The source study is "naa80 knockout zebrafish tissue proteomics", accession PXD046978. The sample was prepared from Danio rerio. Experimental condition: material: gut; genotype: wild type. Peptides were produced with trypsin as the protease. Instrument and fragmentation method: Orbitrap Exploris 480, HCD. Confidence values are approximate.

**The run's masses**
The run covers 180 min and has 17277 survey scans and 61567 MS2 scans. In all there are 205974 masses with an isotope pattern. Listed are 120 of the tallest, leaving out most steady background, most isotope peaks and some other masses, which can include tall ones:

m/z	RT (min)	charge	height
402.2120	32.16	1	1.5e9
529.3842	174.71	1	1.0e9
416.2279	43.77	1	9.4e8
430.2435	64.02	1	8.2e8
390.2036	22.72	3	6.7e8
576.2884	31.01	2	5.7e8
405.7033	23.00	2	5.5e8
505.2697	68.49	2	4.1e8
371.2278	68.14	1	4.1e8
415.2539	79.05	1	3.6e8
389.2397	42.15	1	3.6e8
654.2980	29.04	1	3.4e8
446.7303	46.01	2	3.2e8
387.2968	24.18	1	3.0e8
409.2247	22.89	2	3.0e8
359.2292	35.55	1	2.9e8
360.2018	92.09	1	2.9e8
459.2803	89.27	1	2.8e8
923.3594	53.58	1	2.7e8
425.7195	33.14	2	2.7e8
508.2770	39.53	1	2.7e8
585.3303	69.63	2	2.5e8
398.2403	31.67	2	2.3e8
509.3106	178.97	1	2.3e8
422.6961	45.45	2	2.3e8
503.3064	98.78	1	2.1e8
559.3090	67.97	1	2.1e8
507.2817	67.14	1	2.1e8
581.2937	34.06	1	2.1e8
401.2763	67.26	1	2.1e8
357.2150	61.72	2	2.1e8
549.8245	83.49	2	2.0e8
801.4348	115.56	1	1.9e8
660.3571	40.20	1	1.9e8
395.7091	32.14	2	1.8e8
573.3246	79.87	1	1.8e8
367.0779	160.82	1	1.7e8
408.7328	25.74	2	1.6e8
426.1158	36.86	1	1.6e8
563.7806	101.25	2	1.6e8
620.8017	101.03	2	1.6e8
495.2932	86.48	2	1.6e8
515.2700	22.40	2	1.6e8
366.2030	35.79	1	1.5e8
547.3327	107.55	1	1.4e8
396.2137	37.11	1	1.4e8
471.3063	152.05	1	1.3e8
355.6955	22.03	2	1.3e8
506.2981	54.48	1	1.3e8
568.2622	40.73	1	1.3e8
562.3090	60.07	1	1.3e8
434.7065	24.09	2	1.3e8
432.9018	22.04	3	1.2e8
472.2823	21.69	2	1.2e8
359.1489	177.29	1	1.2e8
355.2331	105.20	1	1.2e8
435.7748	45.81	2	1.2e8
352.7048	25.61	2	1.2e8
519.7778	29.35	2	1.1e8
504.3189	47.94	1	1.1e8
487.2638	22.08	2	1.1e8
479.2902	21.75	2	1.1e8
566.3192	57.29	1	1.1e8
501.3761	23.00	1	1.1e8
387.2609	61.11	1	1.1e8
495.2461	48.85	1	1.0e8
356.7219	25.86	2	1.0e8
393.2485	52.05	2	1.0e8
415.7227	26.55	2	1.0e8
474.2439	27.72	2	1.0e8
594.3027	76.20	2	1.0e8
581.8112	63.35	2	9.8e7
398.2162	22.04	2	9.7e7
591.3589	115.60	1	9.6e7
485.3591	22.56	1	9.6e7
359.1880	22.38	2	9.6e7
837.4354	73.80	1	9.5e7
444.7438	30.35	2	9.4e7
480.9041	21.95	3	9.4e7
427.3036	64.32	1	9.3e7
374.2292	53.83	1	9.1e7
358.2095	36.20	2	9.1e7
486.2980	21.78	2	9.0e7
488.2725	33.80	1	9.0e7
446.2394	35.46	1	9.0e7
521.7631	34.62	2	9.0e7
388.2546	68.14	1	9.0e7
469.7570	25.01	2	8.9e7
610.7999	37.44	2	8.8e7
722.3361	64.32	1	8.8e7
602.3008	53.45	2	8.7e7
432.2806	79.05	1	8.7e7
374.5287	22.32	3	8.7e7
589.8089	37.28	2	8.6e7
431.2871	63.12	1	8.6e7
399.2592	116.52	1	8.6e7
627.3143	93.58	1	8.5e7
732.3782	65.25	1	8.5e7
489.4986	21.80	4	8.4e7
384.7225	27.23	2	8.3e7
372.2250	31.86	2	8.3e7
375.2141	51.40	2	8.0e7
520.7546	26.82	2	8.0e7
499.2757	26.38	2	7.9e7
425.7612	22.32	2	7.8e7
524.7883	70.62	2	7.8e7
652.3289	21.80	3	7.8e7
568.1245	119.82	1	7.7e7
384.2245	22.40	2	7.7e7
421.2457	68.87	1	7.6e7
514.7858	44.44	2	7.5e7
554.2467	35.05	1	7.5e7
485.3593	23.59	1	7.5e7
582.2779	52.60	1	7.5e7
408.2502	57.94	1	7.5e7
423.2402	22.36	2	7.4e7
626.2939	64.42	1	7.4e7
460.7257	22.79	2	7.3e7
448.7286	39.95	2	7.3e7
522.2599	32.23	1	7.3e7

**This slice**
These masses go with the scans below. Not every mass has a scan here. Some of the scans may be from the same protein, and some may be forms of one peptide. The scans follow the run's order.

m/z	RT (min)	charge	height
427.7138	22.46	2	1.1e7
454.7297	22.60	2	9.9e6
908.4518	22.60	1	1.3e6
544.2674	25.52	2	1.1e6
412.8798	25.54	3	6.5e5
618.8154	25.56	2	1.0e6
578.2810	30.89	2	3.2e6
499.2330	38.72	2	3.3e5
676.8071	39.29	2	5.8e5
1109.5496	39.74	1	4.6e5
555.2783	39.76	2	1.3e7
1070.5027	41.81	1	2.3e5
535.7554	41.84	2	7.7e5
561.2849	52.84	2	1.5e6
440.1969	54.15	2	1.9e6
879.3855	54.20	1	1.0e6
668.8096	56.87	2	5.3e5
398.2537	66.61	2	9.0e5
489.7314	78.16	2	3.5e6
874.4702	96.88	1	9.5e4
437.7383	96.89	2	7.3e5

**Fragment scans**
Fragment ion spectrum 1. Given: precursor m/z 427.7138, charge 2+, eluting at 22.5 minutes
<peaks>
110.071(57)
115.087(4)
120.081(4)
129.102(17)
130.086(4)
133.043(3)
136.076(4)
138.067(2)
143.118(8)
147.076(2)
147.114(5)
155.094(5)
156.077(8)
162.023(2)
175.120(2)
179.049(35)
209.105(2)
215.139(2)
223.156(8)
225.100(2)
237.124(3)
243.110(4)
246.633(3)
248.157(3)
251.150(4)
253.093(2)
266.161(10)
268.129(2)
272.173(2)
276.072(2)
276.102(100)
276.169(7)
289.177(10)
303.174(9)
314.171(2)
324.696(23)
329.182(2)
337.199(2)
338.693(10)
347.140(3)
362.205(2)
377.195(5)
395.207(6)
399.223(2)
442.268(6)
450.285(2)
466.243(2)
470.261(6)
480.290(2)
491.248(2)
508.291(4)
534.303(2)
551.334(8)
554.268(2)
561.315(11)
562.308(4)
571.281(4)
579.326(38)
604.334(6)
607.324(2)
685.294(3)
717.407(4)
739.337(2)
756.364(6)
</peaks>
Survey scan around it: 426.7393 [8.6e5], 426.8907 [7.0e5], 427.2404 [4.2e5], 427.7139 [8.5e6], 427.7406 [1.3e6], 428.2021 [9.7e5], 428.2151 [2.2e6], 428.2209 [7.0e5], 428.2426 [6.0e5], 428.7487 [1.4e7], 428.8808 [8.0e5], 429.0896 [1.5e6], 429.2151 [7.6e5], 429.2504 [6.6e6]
Peak identities:
  179.05 y_1
  276.10 y_2
  347.14 y_3
  266.16 b_2
  395.21 b_3
  508.29 b_4
  579.33 b_5
  338.69 b_6++
  377.20 b_3-H2O
  561.32 b_5-H2O
  480.29 a_4
  551.33 a_5
  314.17 int ELA
  442.27 int KELA
  110.07 immonium H
  133.04 immonium C(cam)
Candidate peptides:
1) HKELAPC[Carbamidomethyl] (95%)
Protein: Small ribosomal subunit protein eS19 (rps19, A0A0R4IJ49)

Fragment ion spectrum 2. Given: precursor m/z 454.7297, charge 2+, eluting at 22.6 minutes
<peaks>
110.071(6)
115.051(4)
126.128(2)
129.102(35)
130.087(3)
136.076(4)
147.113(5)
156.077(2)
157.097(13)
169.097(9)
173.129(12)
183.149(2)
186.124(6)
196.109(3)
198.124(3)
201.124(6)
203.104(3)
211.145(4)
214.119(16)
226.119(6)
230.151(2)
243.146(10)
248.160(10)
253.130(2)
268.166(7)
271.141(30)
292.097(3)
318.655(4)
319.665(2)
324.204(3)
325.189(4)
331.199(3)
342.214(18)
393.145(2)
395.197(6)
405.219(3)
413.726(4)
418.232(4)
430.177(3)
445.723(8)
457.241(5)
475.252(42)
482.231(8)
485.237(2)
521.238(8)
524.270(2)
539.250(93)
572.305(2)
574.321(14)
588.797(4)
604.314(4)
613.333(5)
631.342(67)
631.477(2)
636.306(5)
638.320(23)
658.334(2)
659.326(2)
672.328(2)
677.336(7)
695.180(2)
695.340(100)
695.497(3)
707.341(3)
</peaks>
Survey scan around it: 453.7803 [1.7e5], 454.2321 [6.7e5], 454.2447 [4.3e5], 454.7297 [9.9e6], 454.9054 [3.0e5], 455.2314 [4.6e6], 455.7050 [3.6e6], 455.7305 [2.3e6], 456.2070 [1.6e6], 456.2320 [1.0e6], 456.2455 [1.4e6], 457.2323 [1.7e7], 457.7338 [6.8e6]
Peak identities:
  147.11 y_1
  248.16 y_2
  395.20 y_3
  482.23 y_4
  539.25 y_5
  638.32 y_6
  319.67 y_6++
  695.34 y_7
  115.05 b_2
  214.12 b_3
  271.14 b_4
  129.10 y_1-H2O
  130.09 y_1-NH3
  230.15 y_2-H2O
  331.20 y_3-CH4SO
  418.23 y_4-CH4SO
  475.25 y_5-CH4SO
  521.24 y_5-H2O
  574.32 y_6-CH4SO
  631.34 y_7-CH4SO
  677.34 y_7-H2O
  196.11 b_3-H2O
  253.13 b_4-H2O
  186.12 a_3
  243.15 a_4
  445.72 precursor-H2O++
  157.10 int GV
  292.10 int GSM[Oxidation]
  393.15 int GSM[Oxidation]T
Candidate peptides:
1) GGVGVGSM[Oxidation]TK (99%)
Protein: Small ribosomal subunit protein eS19 (rps19, A0A0R4IJ49)

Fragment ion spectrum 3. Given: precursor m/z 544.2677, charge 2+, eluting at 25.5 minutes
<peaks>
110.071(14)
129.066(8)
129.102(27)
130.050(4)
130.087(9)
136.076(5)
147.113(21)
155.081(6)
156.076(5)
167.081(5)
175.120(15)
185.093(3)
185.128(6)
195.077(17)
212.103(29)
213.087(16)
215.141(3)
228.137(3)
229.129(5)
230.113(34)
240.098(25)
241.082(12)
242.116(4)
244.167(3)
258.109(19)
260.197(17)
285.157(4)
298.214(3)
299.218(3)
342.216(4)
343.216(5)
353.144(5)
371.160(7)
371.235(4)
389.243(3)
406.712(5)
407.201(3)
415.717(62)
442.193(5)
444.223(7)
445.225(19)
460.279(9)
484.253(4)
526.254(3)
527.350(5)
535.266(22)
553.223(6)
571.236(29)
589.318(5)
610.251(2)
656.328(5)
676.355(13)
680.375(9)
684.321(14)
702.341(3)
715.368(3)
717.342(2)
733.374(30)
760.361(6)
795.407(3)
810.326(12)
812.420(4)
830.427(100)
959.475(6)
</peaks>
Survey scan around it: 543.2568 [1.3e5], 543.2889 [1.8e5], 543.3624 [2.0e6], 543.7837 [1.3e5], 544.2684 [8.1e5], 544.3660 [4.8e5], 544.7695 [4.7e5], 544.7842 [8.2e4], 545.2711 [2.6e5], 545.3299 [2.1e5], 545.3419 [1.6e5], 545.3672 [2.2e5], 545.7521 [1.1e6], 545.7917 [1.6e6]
Peak identities:
  147.11 y_1
  260.20 y_2
  389.24 y_3
  460.28 y_4
  589.32 y_5
  676.36 y_6
  733.37 y_7
  830.43 y_8
  415.72 y_8++
  959.48 y_9
  258.11 b_2
  129.10 y_1-H2O
  130.09 y_1-NH3
  715.37 y_7-H2O
  812.42 y_8-H2O
  406.71 y_8-H2O++
  407.20 y_8-NH3++
  240.10 b_2-H2O
  241.08 b_2-NH3
  610.25 b_6-H2O
  810.33 b_8-H2O
  230.11 a_2
  535.27 precursor-H2O++
  155.08 int PG
  242.12 int PGS
  371.16 int EPGS
  442.19 int PGSEA
  571.24 int PGSEAE
Candidate peptides:
1) QEPGSEAEIK (99%)
Protein: Glutathione peroxidase (gpx4b, A0A8M1N743)

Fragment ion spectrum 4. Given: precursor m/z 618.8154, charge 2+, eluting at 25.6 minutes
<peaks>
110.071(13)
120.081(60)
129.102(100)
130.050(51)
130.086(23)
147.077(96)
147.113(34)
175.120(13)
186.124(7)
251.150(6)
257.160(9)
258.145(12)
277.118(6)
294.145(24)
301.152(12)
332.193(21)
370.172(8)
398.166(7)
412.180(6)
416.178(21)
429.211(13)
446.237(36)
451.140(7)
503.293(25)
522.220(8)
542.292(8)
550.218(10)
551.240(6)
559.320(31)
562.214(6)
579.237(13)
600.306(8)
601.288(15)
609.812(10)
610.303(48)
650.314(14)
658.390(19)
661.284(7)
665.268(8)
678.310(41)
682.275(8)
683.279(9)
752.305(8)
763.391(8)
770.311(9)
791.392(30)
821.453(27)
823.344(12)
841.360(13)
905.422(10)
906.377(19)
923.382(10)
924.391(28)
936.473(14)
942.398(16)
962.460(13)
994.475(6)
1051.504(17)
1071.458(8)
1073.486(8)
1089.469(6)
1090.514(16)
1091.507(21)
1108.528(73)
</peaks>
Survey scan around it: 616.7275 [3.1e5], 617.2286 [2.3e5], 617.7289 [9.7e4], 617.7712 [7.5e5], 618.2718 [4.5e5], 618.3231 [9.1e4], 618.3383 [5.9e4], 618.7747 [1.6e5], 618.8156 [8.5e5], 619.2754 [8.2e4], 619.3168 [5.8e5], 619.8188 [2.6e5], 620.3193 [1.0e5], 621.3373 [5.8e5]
Peak identities:
  147.11 y_1
  332.19 y_3
  446.24 y_4
  559.32 y_5
  658.39 y_6
  821.45 y_7
  936.47 y_8
  1051.50 y_9
  1108.53 y_10
  186.12 b_2
  301.15 b_3
  416.18 b_4
  579.24 b_5
  678.31 b_6
  791.39 b_7
  962.46 b_9
  1090.51 b_10
  129.10 y_1-H2O
  130.09 y_1-NH3
  257.16 y_2-H2O
  258.15 y_2-NH3
  429.21 y_4-NH3
  542.29 y_5-NH3
  1091.51 y_10-NH3
  398.17 b_4-H2O
  562.21 b_5-NH3
  661.28 b_6-NH3
  1073.49 b_10-NH3
  650.31 a_6
  609.81 precursor-H2O++
  610.30 precursor-NH3++
Candidate peptides:
1) KGDDYVINGQK (99%)
Protein: Medium-chain specific acyl-CoA dehydrogenase, mitochondrial (acadm, A2CG95)

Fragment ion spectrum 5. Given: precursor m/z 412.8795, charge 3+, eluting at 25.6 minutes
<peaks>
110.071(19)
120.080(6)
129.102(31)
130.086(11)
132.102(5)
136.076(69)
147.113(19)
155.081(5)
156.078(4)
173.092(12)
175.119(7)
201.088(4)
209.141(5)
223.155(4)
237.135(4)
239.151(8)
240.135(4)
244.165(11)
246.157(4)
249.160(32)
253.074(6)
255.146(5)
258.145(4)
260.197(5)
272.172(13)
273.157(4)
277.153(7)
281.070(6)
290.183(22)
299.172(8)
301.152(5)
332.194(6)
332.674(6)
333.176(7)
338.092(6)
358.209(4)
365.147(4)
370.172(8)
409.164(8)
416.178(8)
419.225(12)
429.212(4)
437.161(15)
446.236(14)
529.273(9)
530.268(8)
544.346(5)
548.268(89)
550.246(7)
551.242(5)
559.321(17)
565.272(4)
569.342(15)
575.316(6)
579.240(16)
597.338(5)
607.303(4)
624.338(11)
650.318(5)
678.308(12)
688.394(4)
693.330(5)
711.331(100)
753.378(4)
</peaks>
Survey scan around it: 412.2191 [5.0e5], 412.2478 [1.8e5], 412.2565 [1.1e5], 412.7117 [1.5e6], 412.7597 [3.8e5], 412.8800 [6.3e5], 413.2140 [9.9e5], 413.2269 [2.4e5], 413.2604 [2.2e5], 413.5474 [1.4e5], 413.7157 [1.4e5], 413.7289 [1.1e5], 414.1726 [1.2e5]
Same neutral mass as scan 4, at another charge and at about the same time. Recurring here: scan 4's b_3, b_4, b_5, b_6, y_1, y_3, y_4 and y_5.
Peak identities:
  147.11 y_1
  332.19 y_3
  446.24 y_4
  559.32 y_5
  301.15 b_3
  416.18 b_4
  579.24 b_5
  678.31 b_6
  129.10 y_1-H2O
  130.09 y_1-NH3
  258.15 y_2-NH3
  429.21 y_4-NH3
  273.16 a_3
  650.32 a_6
  136.08 immonium Y
Candidate peptides:
1) KGDDYVINGQK (99%)
Protein: Medium-chain specific acyl-CoA dehydrogenase, mitochondrial (acadm, A2CG95)

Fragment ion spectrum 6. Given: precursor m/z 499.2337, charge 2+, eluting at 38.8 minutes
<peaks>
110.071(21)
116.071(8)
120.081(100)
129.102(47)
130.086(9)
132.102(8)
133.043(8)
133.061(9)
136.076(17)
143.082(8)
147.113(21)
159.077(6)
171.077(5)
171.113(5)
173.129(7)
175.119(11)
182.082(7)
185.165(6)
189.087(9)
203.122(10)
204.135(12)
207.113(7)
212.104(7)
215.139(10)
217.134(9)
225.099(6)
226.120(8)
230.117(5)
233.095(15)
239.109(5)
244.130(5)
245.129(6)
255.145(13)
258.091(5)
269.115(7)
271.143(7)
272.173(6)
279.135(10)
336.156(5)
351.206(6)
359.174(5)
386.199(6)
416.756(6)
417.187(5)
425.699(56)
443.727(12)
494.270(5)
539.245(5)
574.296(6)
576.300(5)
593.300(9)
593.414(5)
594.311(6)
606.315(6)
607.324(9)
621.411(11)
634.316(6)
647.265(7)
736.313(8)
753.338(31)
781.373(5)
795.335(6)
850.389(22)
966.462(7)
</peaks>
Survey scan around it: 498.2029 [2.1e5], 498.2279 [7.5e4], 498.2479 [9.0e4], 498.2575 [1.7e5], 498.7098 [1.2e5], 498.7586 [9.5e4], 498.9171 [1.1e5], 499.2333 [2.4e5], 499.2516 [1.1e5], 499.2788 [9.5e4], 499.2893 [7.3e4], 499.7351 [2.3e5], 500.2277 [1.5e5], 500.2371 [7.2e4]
Peak identities:
  147.11 y_1
  204.14 y_2
  351.21 y_3
  593.30 y_5
  753.34 y_6
  850.39 y_7
  425.70 y_7++
  245.13 b_2
  647.27 b_5
  129.10 y_1-H2O
  130.09 y_1-NH3
  736.31 y_6-NH3
  417.19 y_7-NH3++
  217.13 a_2
  258.09 int PC[Carbamidomethyl]
  120.08 immonium F
  133.04 immonium C(cam)
Candidate peptides:
1) FPC[Carbamidomethyl]NQFGK (99%)
Protein: Glutathione peroxidase (gpx4b, A0A8M1N743)

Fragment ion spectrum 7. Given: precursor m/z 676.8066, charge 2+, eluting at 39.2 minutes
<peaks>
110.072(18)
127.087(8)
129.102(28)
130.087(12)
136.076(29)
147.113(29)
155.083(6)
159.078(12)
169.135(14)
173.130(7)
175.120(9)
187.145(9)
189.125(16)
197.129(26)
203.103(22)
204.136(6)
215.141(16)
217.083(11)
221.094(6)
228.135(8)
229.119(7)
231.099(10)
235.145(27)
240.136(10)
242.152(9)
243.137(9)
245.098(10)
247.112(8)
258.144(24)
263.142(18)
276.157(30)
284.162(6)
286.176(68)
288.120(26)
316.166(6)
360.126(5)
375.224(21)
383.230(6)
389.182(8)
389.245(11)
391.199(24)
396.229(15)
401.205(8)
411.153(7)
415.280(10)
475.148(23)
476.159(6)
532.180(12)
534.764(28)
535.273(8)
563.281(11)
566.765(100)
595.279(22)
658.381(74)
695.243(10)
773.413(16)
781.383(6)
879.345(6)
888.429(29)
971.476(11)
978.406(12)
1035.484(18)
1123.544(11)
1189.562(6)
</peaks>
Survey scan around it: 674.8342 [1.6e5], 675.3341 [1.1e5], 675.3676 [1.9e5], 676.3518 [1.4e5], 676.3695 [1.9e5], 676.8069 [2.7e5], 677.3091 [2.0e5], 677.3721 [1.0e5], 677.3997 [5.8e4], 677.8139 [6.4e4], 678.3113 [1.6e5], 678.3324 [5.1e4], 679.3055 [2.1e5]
Peak identities:
  147.11 y_1
  276.16 y_2
  375.22 y_3
  658.38 y_6
  773.41 y_7
  888.43 y_8
  1035.48 y_9
  566.77 y_10++
  1189.56 y_11
  595.28 y_11++
  221.09 b_2
  695.24 b_6
  978.41 b_9
  129.10 y_1-H2O
  130.09 y_1-NH3
  258.14 y_2-H2O
  971.48 y_9-CH4SO
  534.76 y_10-CH4SO++
  563.28 y_11-CH4SO++
  127.09 int GP-CO
  155.08 int GP
  229.12 int VE
  245.10 int PM[Oxidation]
  284.16 int PSV
  286.18 int SVV
  360.13 int PM[Oxidation]D
  383.23 int PSVV
  136.08 immonium Y
Candidate peptides:
1) YGPM[Oxidation]DDPSVVEK (99%)
Protein: Glutathione peroxidase (gpx4b, A0A8M1N743)

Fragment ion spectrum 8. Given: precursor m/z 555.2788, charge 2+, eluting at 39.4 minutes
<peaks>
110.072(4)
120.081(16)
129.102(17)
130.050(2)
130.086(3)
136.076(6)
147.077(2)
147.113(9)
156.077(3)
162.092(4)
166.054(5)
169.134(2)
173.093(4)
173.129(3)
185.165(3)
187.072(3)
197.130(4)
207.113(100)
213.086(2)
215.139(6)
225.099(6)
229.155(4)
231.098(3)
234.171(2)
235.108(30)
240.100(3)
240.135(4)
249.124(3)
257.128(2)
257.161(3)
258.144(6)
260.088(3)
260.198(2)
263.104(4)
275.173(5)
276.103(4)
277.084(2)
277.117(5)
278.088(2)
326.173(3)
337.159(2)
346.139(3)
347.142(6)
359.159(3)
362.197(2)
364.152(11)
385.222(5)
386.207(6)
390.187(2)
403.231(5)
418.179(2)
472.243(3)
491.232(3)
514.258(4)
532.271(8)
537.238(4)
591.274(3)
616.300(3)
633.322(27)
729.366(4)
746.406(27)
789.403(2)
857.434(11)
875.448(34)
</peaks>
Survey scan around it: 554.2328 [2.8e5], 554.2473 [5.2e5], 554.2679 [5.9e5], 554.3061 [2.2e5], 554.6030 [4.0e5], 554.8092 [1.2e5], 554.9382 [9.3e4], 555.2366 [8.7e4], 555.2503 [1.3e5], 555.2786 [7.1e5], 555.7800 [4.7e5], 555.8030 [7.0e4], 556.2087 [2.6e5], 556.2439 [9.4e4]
Peak identities:
  147.11 y_1
  275.17 y_2
  403.23 y_3
  532.27 y_4
  633.32 y_5
  746.41 y_6
  875.45 y_7
  235.11 b_2
  364.15 b_3
  129.10 y_1-H2O
  130.09 y_1-NH3
  257.16 y_2-H2O
  258.14 y_2-NH3
  385.22 y_3-H2O
  386.21 y_3-NH3
  514.26 y_4-H2O
  616.30 y_5-NH3
  857.43 y_7-H2O
  346.14 b_3-H2O
  207.11 a_2
  197.13 int LT-H2O
  213.09 int TE-H2O
  215.14 int LT
  231.10 int TE
  249.12 int FE-CO
  277.12 int FE
  359.16 int TEQ
  472.24 int LTEQ
  120.08 immonium F
Candidate peptides:
1) SFELTEQQK (99%)
Protein: Medium-chain specific acyl-CoA dehydrogenase, mitochondrial (acadm, A2CG95)

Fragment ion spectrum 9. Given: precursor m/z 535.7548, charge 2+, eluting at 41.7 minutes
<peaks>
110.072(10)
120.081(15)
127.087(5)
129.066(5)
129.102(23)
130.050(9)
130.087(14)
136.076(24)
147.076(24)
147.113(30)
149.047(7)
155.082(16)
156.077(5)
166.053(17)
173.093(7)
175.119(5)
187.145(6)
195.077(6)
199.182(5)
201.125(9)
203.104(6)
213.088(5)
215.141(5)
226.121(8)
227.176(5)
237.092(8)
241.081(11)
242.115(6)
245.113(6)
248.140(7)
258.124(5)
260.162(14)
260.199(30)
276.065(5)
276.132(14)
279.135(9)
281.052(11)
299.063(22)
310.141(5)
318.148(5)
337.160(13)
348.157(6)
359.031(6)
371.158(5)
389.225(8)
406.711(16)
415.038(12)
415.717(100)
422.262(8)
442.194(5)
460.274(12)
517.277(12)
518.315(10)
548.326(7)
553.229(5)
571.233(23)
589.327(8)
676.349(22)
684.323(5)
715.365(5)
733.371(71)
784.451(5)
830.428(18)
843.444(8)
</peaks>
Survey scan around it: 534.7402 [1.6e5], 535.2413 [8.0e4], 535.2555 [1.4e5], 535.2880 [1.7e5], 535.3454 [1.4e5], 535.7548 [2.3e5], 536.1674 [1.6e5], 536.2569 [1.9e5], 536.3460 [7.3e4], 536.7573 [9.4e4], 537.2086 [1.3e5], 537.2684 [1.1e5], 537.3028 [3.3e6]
Relative to scan 3, this peptide measures about 17.03 Da lighter. Recurring here: that scan's y_1, y_2, y_4, y_5, y_6, y_7, y_8 and y_8++. Moved by the same mass: that scan's b_2 to 241.08.
Peak identities:
  147.11 y_1
  260.20 y_2
  460.27 y_4
  589.33 y_5
  676.35 y_6
  733.37 y_7
  830.43 y_8
  415.72 y_8++
  241.08 b_2
  129.10 y_1-H2O
  130.09 y_1-NH3
  715.37 y_7-H2O
  406.71 y_8-H2O++
  213.09 a_2
  310.14 a_3
  127.09 int PG-CO
  155.08 int PG
  242.12 int PGS
  371.16 int EPGS
  442.19 int PGSEA
  571.23 int PGSEAE
Candidate peptides:
1) [Gln->pyro-Glu]-QEPGSEAEIK (99%)
Protein: Glutathione peroxidase (gpx4b, A0A8M1N743)

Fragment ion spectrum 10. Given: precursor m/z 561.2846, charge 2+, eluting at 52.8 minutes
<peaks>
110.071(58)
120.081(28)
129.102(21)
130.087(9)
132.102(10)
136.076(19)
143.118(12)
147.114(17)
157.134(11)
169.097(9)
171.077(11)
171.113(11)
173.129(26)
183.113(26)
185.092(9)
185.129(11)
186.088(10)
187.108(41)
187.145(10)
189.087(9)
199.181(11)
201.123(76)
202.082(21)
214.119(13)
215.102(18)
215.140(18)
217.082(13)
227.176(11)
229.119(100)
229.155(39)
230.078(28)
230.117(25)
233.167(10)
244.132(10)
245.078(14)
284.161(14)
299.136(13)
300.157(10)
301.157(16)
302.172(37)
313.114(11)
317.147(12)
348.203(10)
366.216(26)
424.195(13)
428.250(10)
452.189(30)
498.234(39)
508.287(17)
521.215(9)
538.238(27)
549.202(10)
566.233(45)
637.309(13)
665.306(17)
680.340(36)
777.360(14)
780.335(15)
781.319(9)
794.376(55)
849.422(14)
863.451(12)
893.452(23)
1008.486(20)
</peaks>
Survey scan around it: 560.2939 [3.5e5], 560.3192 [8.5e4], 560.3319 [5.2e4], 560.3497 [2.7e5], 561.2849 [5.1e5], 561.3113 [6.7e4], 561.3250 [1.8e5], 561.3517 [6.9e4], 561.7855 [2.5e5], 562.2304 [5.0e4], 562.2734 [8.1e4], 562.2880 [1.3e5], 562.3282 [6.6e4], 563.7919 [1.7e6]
Peak identities:
  132.10 y_1
  229.16 y_2
  366.22 y_3
  508.29 y_5
  680.34 y_7
  794.38 y_8
  893.45 y_9
  1008.49 y_10
  229.12 b_2
  348.20 y_3-H2O
  777.36 y_8-NH3
  201.12 a_2
  110.07 immonium H
Candidate peptides:
1) IDVNGDAAHPL (99%)
Protein: Glutathione peroxidase (gpx4b, A0A8M1N743)

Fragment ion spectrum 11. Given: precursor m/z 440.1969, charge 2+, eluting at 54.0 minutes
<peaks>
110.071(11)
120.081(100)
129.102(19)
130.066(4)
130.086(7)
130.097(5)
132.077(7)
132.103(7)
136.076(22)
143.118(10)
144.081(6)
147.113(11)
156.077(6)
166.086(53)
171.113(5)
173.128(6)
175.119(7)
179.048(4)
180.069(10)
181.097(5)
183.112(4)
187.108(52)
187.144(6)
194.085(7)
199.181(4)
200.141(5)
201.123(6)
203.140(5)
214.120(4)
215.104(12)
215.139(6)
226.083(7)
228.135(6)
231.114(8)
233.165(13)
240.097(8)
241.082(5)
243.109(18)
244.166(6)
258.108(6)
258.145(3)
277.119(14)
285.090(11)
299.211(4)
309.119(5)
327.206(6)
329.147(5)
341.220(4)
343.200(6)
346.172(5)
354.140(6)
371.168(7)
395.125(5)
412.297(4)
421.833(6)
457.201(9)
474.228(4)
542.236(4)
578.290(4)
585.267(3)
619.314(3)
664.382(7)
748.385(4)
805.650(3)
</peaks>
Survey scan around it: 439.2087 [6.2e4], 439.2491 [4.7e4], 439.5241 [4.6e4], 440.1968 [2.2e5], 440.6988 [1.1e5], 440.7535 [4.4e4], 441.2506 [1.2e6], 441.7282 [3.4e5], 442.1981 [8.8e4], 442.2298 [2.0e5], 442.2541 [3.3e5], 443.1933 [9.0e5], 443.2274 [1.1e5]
Peak identities:
  166.09 y_1
  215.10 b_2
  329.15 b_3
  457.20 b_4
  585.27 b_5
  277.12 y_2-H2O
  187.11 a_2
  371.17 int NQQ
  120.08 immonium F
Candidate peptides:
1) DVNQQEF (90%)
Protein: Small ribosomal subunit protein eS19 (rps19, A0A0R4IJ49)

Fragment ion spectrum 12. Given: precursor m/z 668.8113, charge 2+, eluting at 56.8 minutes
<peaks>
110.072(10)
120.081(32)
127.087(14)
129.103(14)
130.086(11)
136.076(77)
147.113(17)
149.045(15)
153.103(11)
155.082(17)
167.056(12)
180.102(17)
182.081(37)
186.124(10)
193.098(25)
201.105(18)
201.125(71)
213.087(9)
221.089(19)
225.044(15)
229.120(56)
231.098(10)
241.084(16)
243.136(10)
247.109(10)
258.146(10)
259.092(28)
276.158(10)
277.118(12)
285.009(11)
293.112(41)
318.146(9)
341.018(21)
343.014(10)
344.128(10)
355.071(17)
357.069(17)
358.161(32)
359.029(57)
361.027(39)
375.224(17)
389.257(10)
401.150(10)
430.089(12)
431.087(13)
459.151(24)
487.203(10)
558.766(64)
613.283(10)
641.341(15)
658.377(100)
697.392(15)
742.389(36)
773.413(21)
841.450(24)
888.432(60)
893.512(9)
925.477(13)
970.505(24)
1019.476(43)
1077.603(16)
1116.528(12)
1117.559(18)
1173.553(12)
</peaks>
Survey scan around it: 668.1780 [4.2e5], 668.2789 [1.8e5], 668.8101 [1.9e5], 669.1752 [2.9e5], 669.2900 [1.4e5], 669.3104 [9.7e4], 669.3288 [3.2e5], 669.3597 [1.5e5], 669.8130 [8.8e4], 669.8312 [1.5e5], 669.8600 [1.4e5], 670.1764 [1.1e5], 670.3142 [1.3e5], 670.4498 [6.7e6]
Against scan 7, this peptide measures about 15.99 Da lighter. Shared peaks include that scan's b_2, y_1, y_2, y_3, y_6, y_7 and y_8. Moved by the same mass, divided by the ion's charge: scan 7's y_9 to 1019.48, y_10++ to 558.77, y_11 to 1173.55.
Peak identities:
  147.11 y_1
  276.16 y_2
  375.22 y_3
  658.38 y_6
  773.41 y_7
  888.43 y_8
  1019.48 y_9
  1116.53 y_10
  558.77 y_10++
  1173.55 y_11
  221.09 b_2
  318.15 b_3
  129.10 y_1-H2O
  130.09 y_1-NH3
  258.15 y_2-H2O
  193.10 a_2
  344.13 int PMD
  401.15 int GPMD
  136.08 immonium Y
Candidate peptides:
1) YGPMDDPSVVEK (99%)
Protein: Glutathione peroxidase (gpx4b, A0A8M1N743)

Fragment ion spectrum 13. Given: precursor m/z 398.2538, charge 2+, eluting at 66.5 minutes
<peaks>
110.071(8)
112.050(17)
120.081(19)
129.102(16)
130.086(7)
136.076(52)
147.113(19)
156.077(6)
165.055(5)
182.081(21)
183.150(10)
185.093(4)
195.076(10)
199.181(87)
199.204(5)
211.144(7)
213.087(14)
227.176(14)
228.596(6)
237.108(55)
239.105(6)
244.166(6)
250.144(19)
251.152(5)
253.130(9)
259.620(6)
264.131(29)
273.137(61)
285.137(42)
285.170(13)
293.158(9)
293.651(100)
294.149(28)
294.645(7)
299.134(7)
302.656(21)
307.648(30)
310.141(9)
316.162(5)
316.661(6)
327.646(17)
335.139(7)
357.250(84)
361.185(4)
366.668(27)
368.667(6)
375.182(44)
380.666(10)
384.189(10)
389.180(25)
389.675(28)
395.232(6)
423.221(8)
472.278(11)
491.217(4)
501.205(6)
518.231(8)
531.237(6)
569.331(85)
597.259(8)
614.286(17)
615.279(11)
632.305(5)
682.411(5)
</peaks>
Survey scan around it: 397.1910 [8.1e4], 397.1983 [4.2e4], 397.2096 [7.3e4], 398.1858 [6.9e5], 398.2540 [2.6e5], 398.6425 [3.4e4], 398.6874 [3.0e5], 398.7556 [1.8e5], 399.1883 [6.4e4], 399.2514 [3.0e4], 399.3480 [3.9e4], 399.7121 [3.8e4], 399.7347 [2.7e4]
Peak identities:
  147.11 y_1
  357.25 y_3
  472.28 y_4
  569.33 y_5
  285.17 y_5++
  682.41 y_6
  227.18 b_2
  129.10 y_1-H2O
  130.09 y_1-NH3
  199.18 a_2
  310.14 int PDP
  423.22 int LPDP
Candidate peptides:
1) LLPDPLK (98%)
Protein: Alanine--glyoxylate aminotransferase 2, mitochondrial (agxt2, Q4V8R2)

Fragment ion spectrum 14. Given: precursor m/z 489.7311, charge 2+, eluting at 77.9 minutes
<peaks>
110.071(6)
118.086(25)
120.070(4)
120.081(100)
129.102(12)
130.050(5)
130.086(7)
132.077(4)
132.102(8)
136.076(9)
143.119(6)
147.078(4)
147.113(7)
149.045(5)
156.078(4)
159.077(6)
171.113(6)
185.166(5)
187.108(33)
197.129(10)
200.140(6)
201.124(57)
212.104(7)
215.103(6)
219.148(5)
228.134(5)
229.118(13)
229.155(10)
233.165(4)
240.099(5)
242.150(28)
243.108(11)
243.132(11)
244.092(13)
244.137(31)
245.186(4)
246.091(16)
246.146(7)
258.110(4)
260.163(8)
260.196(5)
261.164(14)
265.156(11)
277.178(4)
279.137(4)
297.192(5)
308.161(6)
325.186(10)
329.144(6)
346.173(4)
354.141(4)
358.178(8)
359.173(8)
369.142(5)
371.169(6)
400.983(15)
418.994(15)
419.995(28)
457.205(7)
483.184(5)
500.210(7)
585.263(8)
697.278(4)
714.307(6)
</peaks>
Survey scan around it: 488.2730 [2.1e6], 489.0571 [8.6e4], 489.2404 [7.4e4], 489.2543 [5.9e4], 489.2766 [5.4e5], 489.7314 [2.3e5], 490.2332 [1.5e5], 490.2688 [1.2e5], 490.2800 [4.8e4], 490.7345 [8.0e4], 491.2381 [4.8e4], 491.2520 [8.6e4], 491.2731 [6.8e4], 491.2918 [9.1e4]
Against scan 11, this peptide measures about 99.07 Da heavier. The peaks in common include that scan's b_2, b_3, b_4 and b_5. Moved by the same mass: scan 11's y_1 to 265.16 (y_2 here).
Peak identities:
  118.09 y_1
  265.16 y_2
  215.10 b_2
  329.14 b_3
  457.21 b_4
  585.26 b_5
  714.31 b_6
  697.28 b_6-NH3
  187.11 a_2
  371.17 int NQQ
  500.21 int NQQE
  120.08 immonium F
Candidate peptides:
1) DVNQQEFV (80%)
Protein: Small ribosomal subunit protein eS19 (rps19, A0A0R4IJ49), if the peptide is right

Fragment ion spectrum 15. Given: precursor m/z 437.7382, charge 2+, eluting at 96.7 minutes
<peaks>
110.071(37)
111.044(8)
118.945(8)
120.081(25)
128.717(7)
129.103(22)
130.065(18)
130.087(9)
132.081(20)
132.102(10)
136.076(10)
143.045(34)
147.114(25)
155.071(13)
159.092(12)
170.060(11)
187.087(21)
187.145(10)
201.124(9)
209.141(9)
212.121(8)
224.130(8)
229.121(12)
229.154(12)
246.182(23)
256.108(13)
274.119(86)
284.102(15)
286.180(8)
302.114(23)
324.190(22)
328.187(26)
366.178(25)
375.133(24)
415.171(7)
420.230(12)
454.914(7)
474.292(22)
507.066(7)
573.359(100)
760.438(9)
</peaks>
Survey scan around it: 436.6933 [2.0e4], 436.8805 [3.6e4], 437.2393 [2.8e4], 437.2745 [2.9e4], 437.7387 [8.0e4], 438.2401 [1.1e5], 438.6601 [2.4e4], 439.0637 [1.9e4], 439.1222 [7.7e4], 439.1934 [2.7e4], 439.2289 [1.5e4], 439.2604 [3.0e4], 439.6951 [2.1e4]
Peak identities:
  147.11 y_1
  246.18 y_2
  474.29 y_4
  573.36 y_5
  302.11 b_2
  129.10 y_1-H2O
  130.09 y_1-NH3
  229.15 y_2-NH3
  284.10 b_2-H2O
  274.12 a_2
  201.12 int DI-CO
  229.12 int DI
  328.19 int VDI
  159.09 immonium W
Candidate peptides:
1) DWVDIVK (95%)
Protein: Small ribosomal subunit protein eS19 (rps19, A0A0R4IJ49)

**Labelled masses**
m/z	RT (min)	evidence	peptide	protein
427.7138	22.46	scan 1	HKELAPC[Carbamidomethyl]	rps19
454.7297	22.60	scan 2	GGVGVGSM[Oxidation]TK	rps19
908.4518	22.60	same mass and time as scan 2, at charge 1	GGVGVGSM[Oxidation]TK	rps19
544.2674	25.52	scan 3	QEPGSEAEIK	gpx4b
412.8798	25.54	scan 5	KGDDYVINGQK	acadm
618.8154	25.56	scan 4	KGDDYVINGQK	acadm
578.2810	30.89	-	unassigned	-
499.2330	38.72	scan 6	FPC[Carbamidomethyl]NQFGK	gpx4b
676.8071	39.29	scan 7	YGPM[Oxidation]DDPSVVEK	gpx4b
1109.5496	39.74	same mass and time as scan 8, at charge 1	SFELTEQQK	acadm
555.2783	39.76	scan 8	SFELTEQQK	acadm
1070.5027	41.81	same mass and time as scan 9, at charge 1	[Gln->pyro-Glu]-QEPGSEAEIK	gpx4b
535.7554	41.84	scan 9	[Gln->pyro-Glu]-QEPGSEAEIK	gpx4b
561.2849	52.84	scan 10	IDVNGDAAHPL	gpx4b
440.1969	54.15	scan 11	DVNQQEF	rps19
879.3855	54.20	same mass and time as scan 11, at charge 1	DVNQQEF	rps19
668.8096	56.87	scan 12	YGPMDDPSVVEK	gpx4b
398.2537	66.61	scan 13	LLPDPLK	agxt2
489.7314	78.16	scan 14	DVNQQEFV (uncertain)	rps19, if the peptide is right
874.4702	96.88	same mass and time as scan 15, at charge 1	DWVDIVK	rps19
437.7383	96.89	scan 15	DWVDIVK	rps19

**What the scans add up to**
- Scans 1, 2, 11 and 15: 4 peptides of Small ribosomal subunit protein eS19 (rps19, A0A0R4IJ49). These scans cover residues 15-21, 39-45, 49-55 and 75-84 of its 152 residues. Scan 14 may belong here too.
- Scans 3, 6, 7, 9, 10 and 12: 4 peptides of Glutathione peroxidase (gpx4b, A0A8M1N743). These scans cover residues 94-111, 127-137 and 174-185 of its 191 residues.
- Scans 4, 5 and 8: 2 peptides of Medium-chain specific acyl-CoA dehydrogenase, mitochondrial (acadm, A2CG95). These scans cover residues 43-51 and 184-194 of its 426 residues.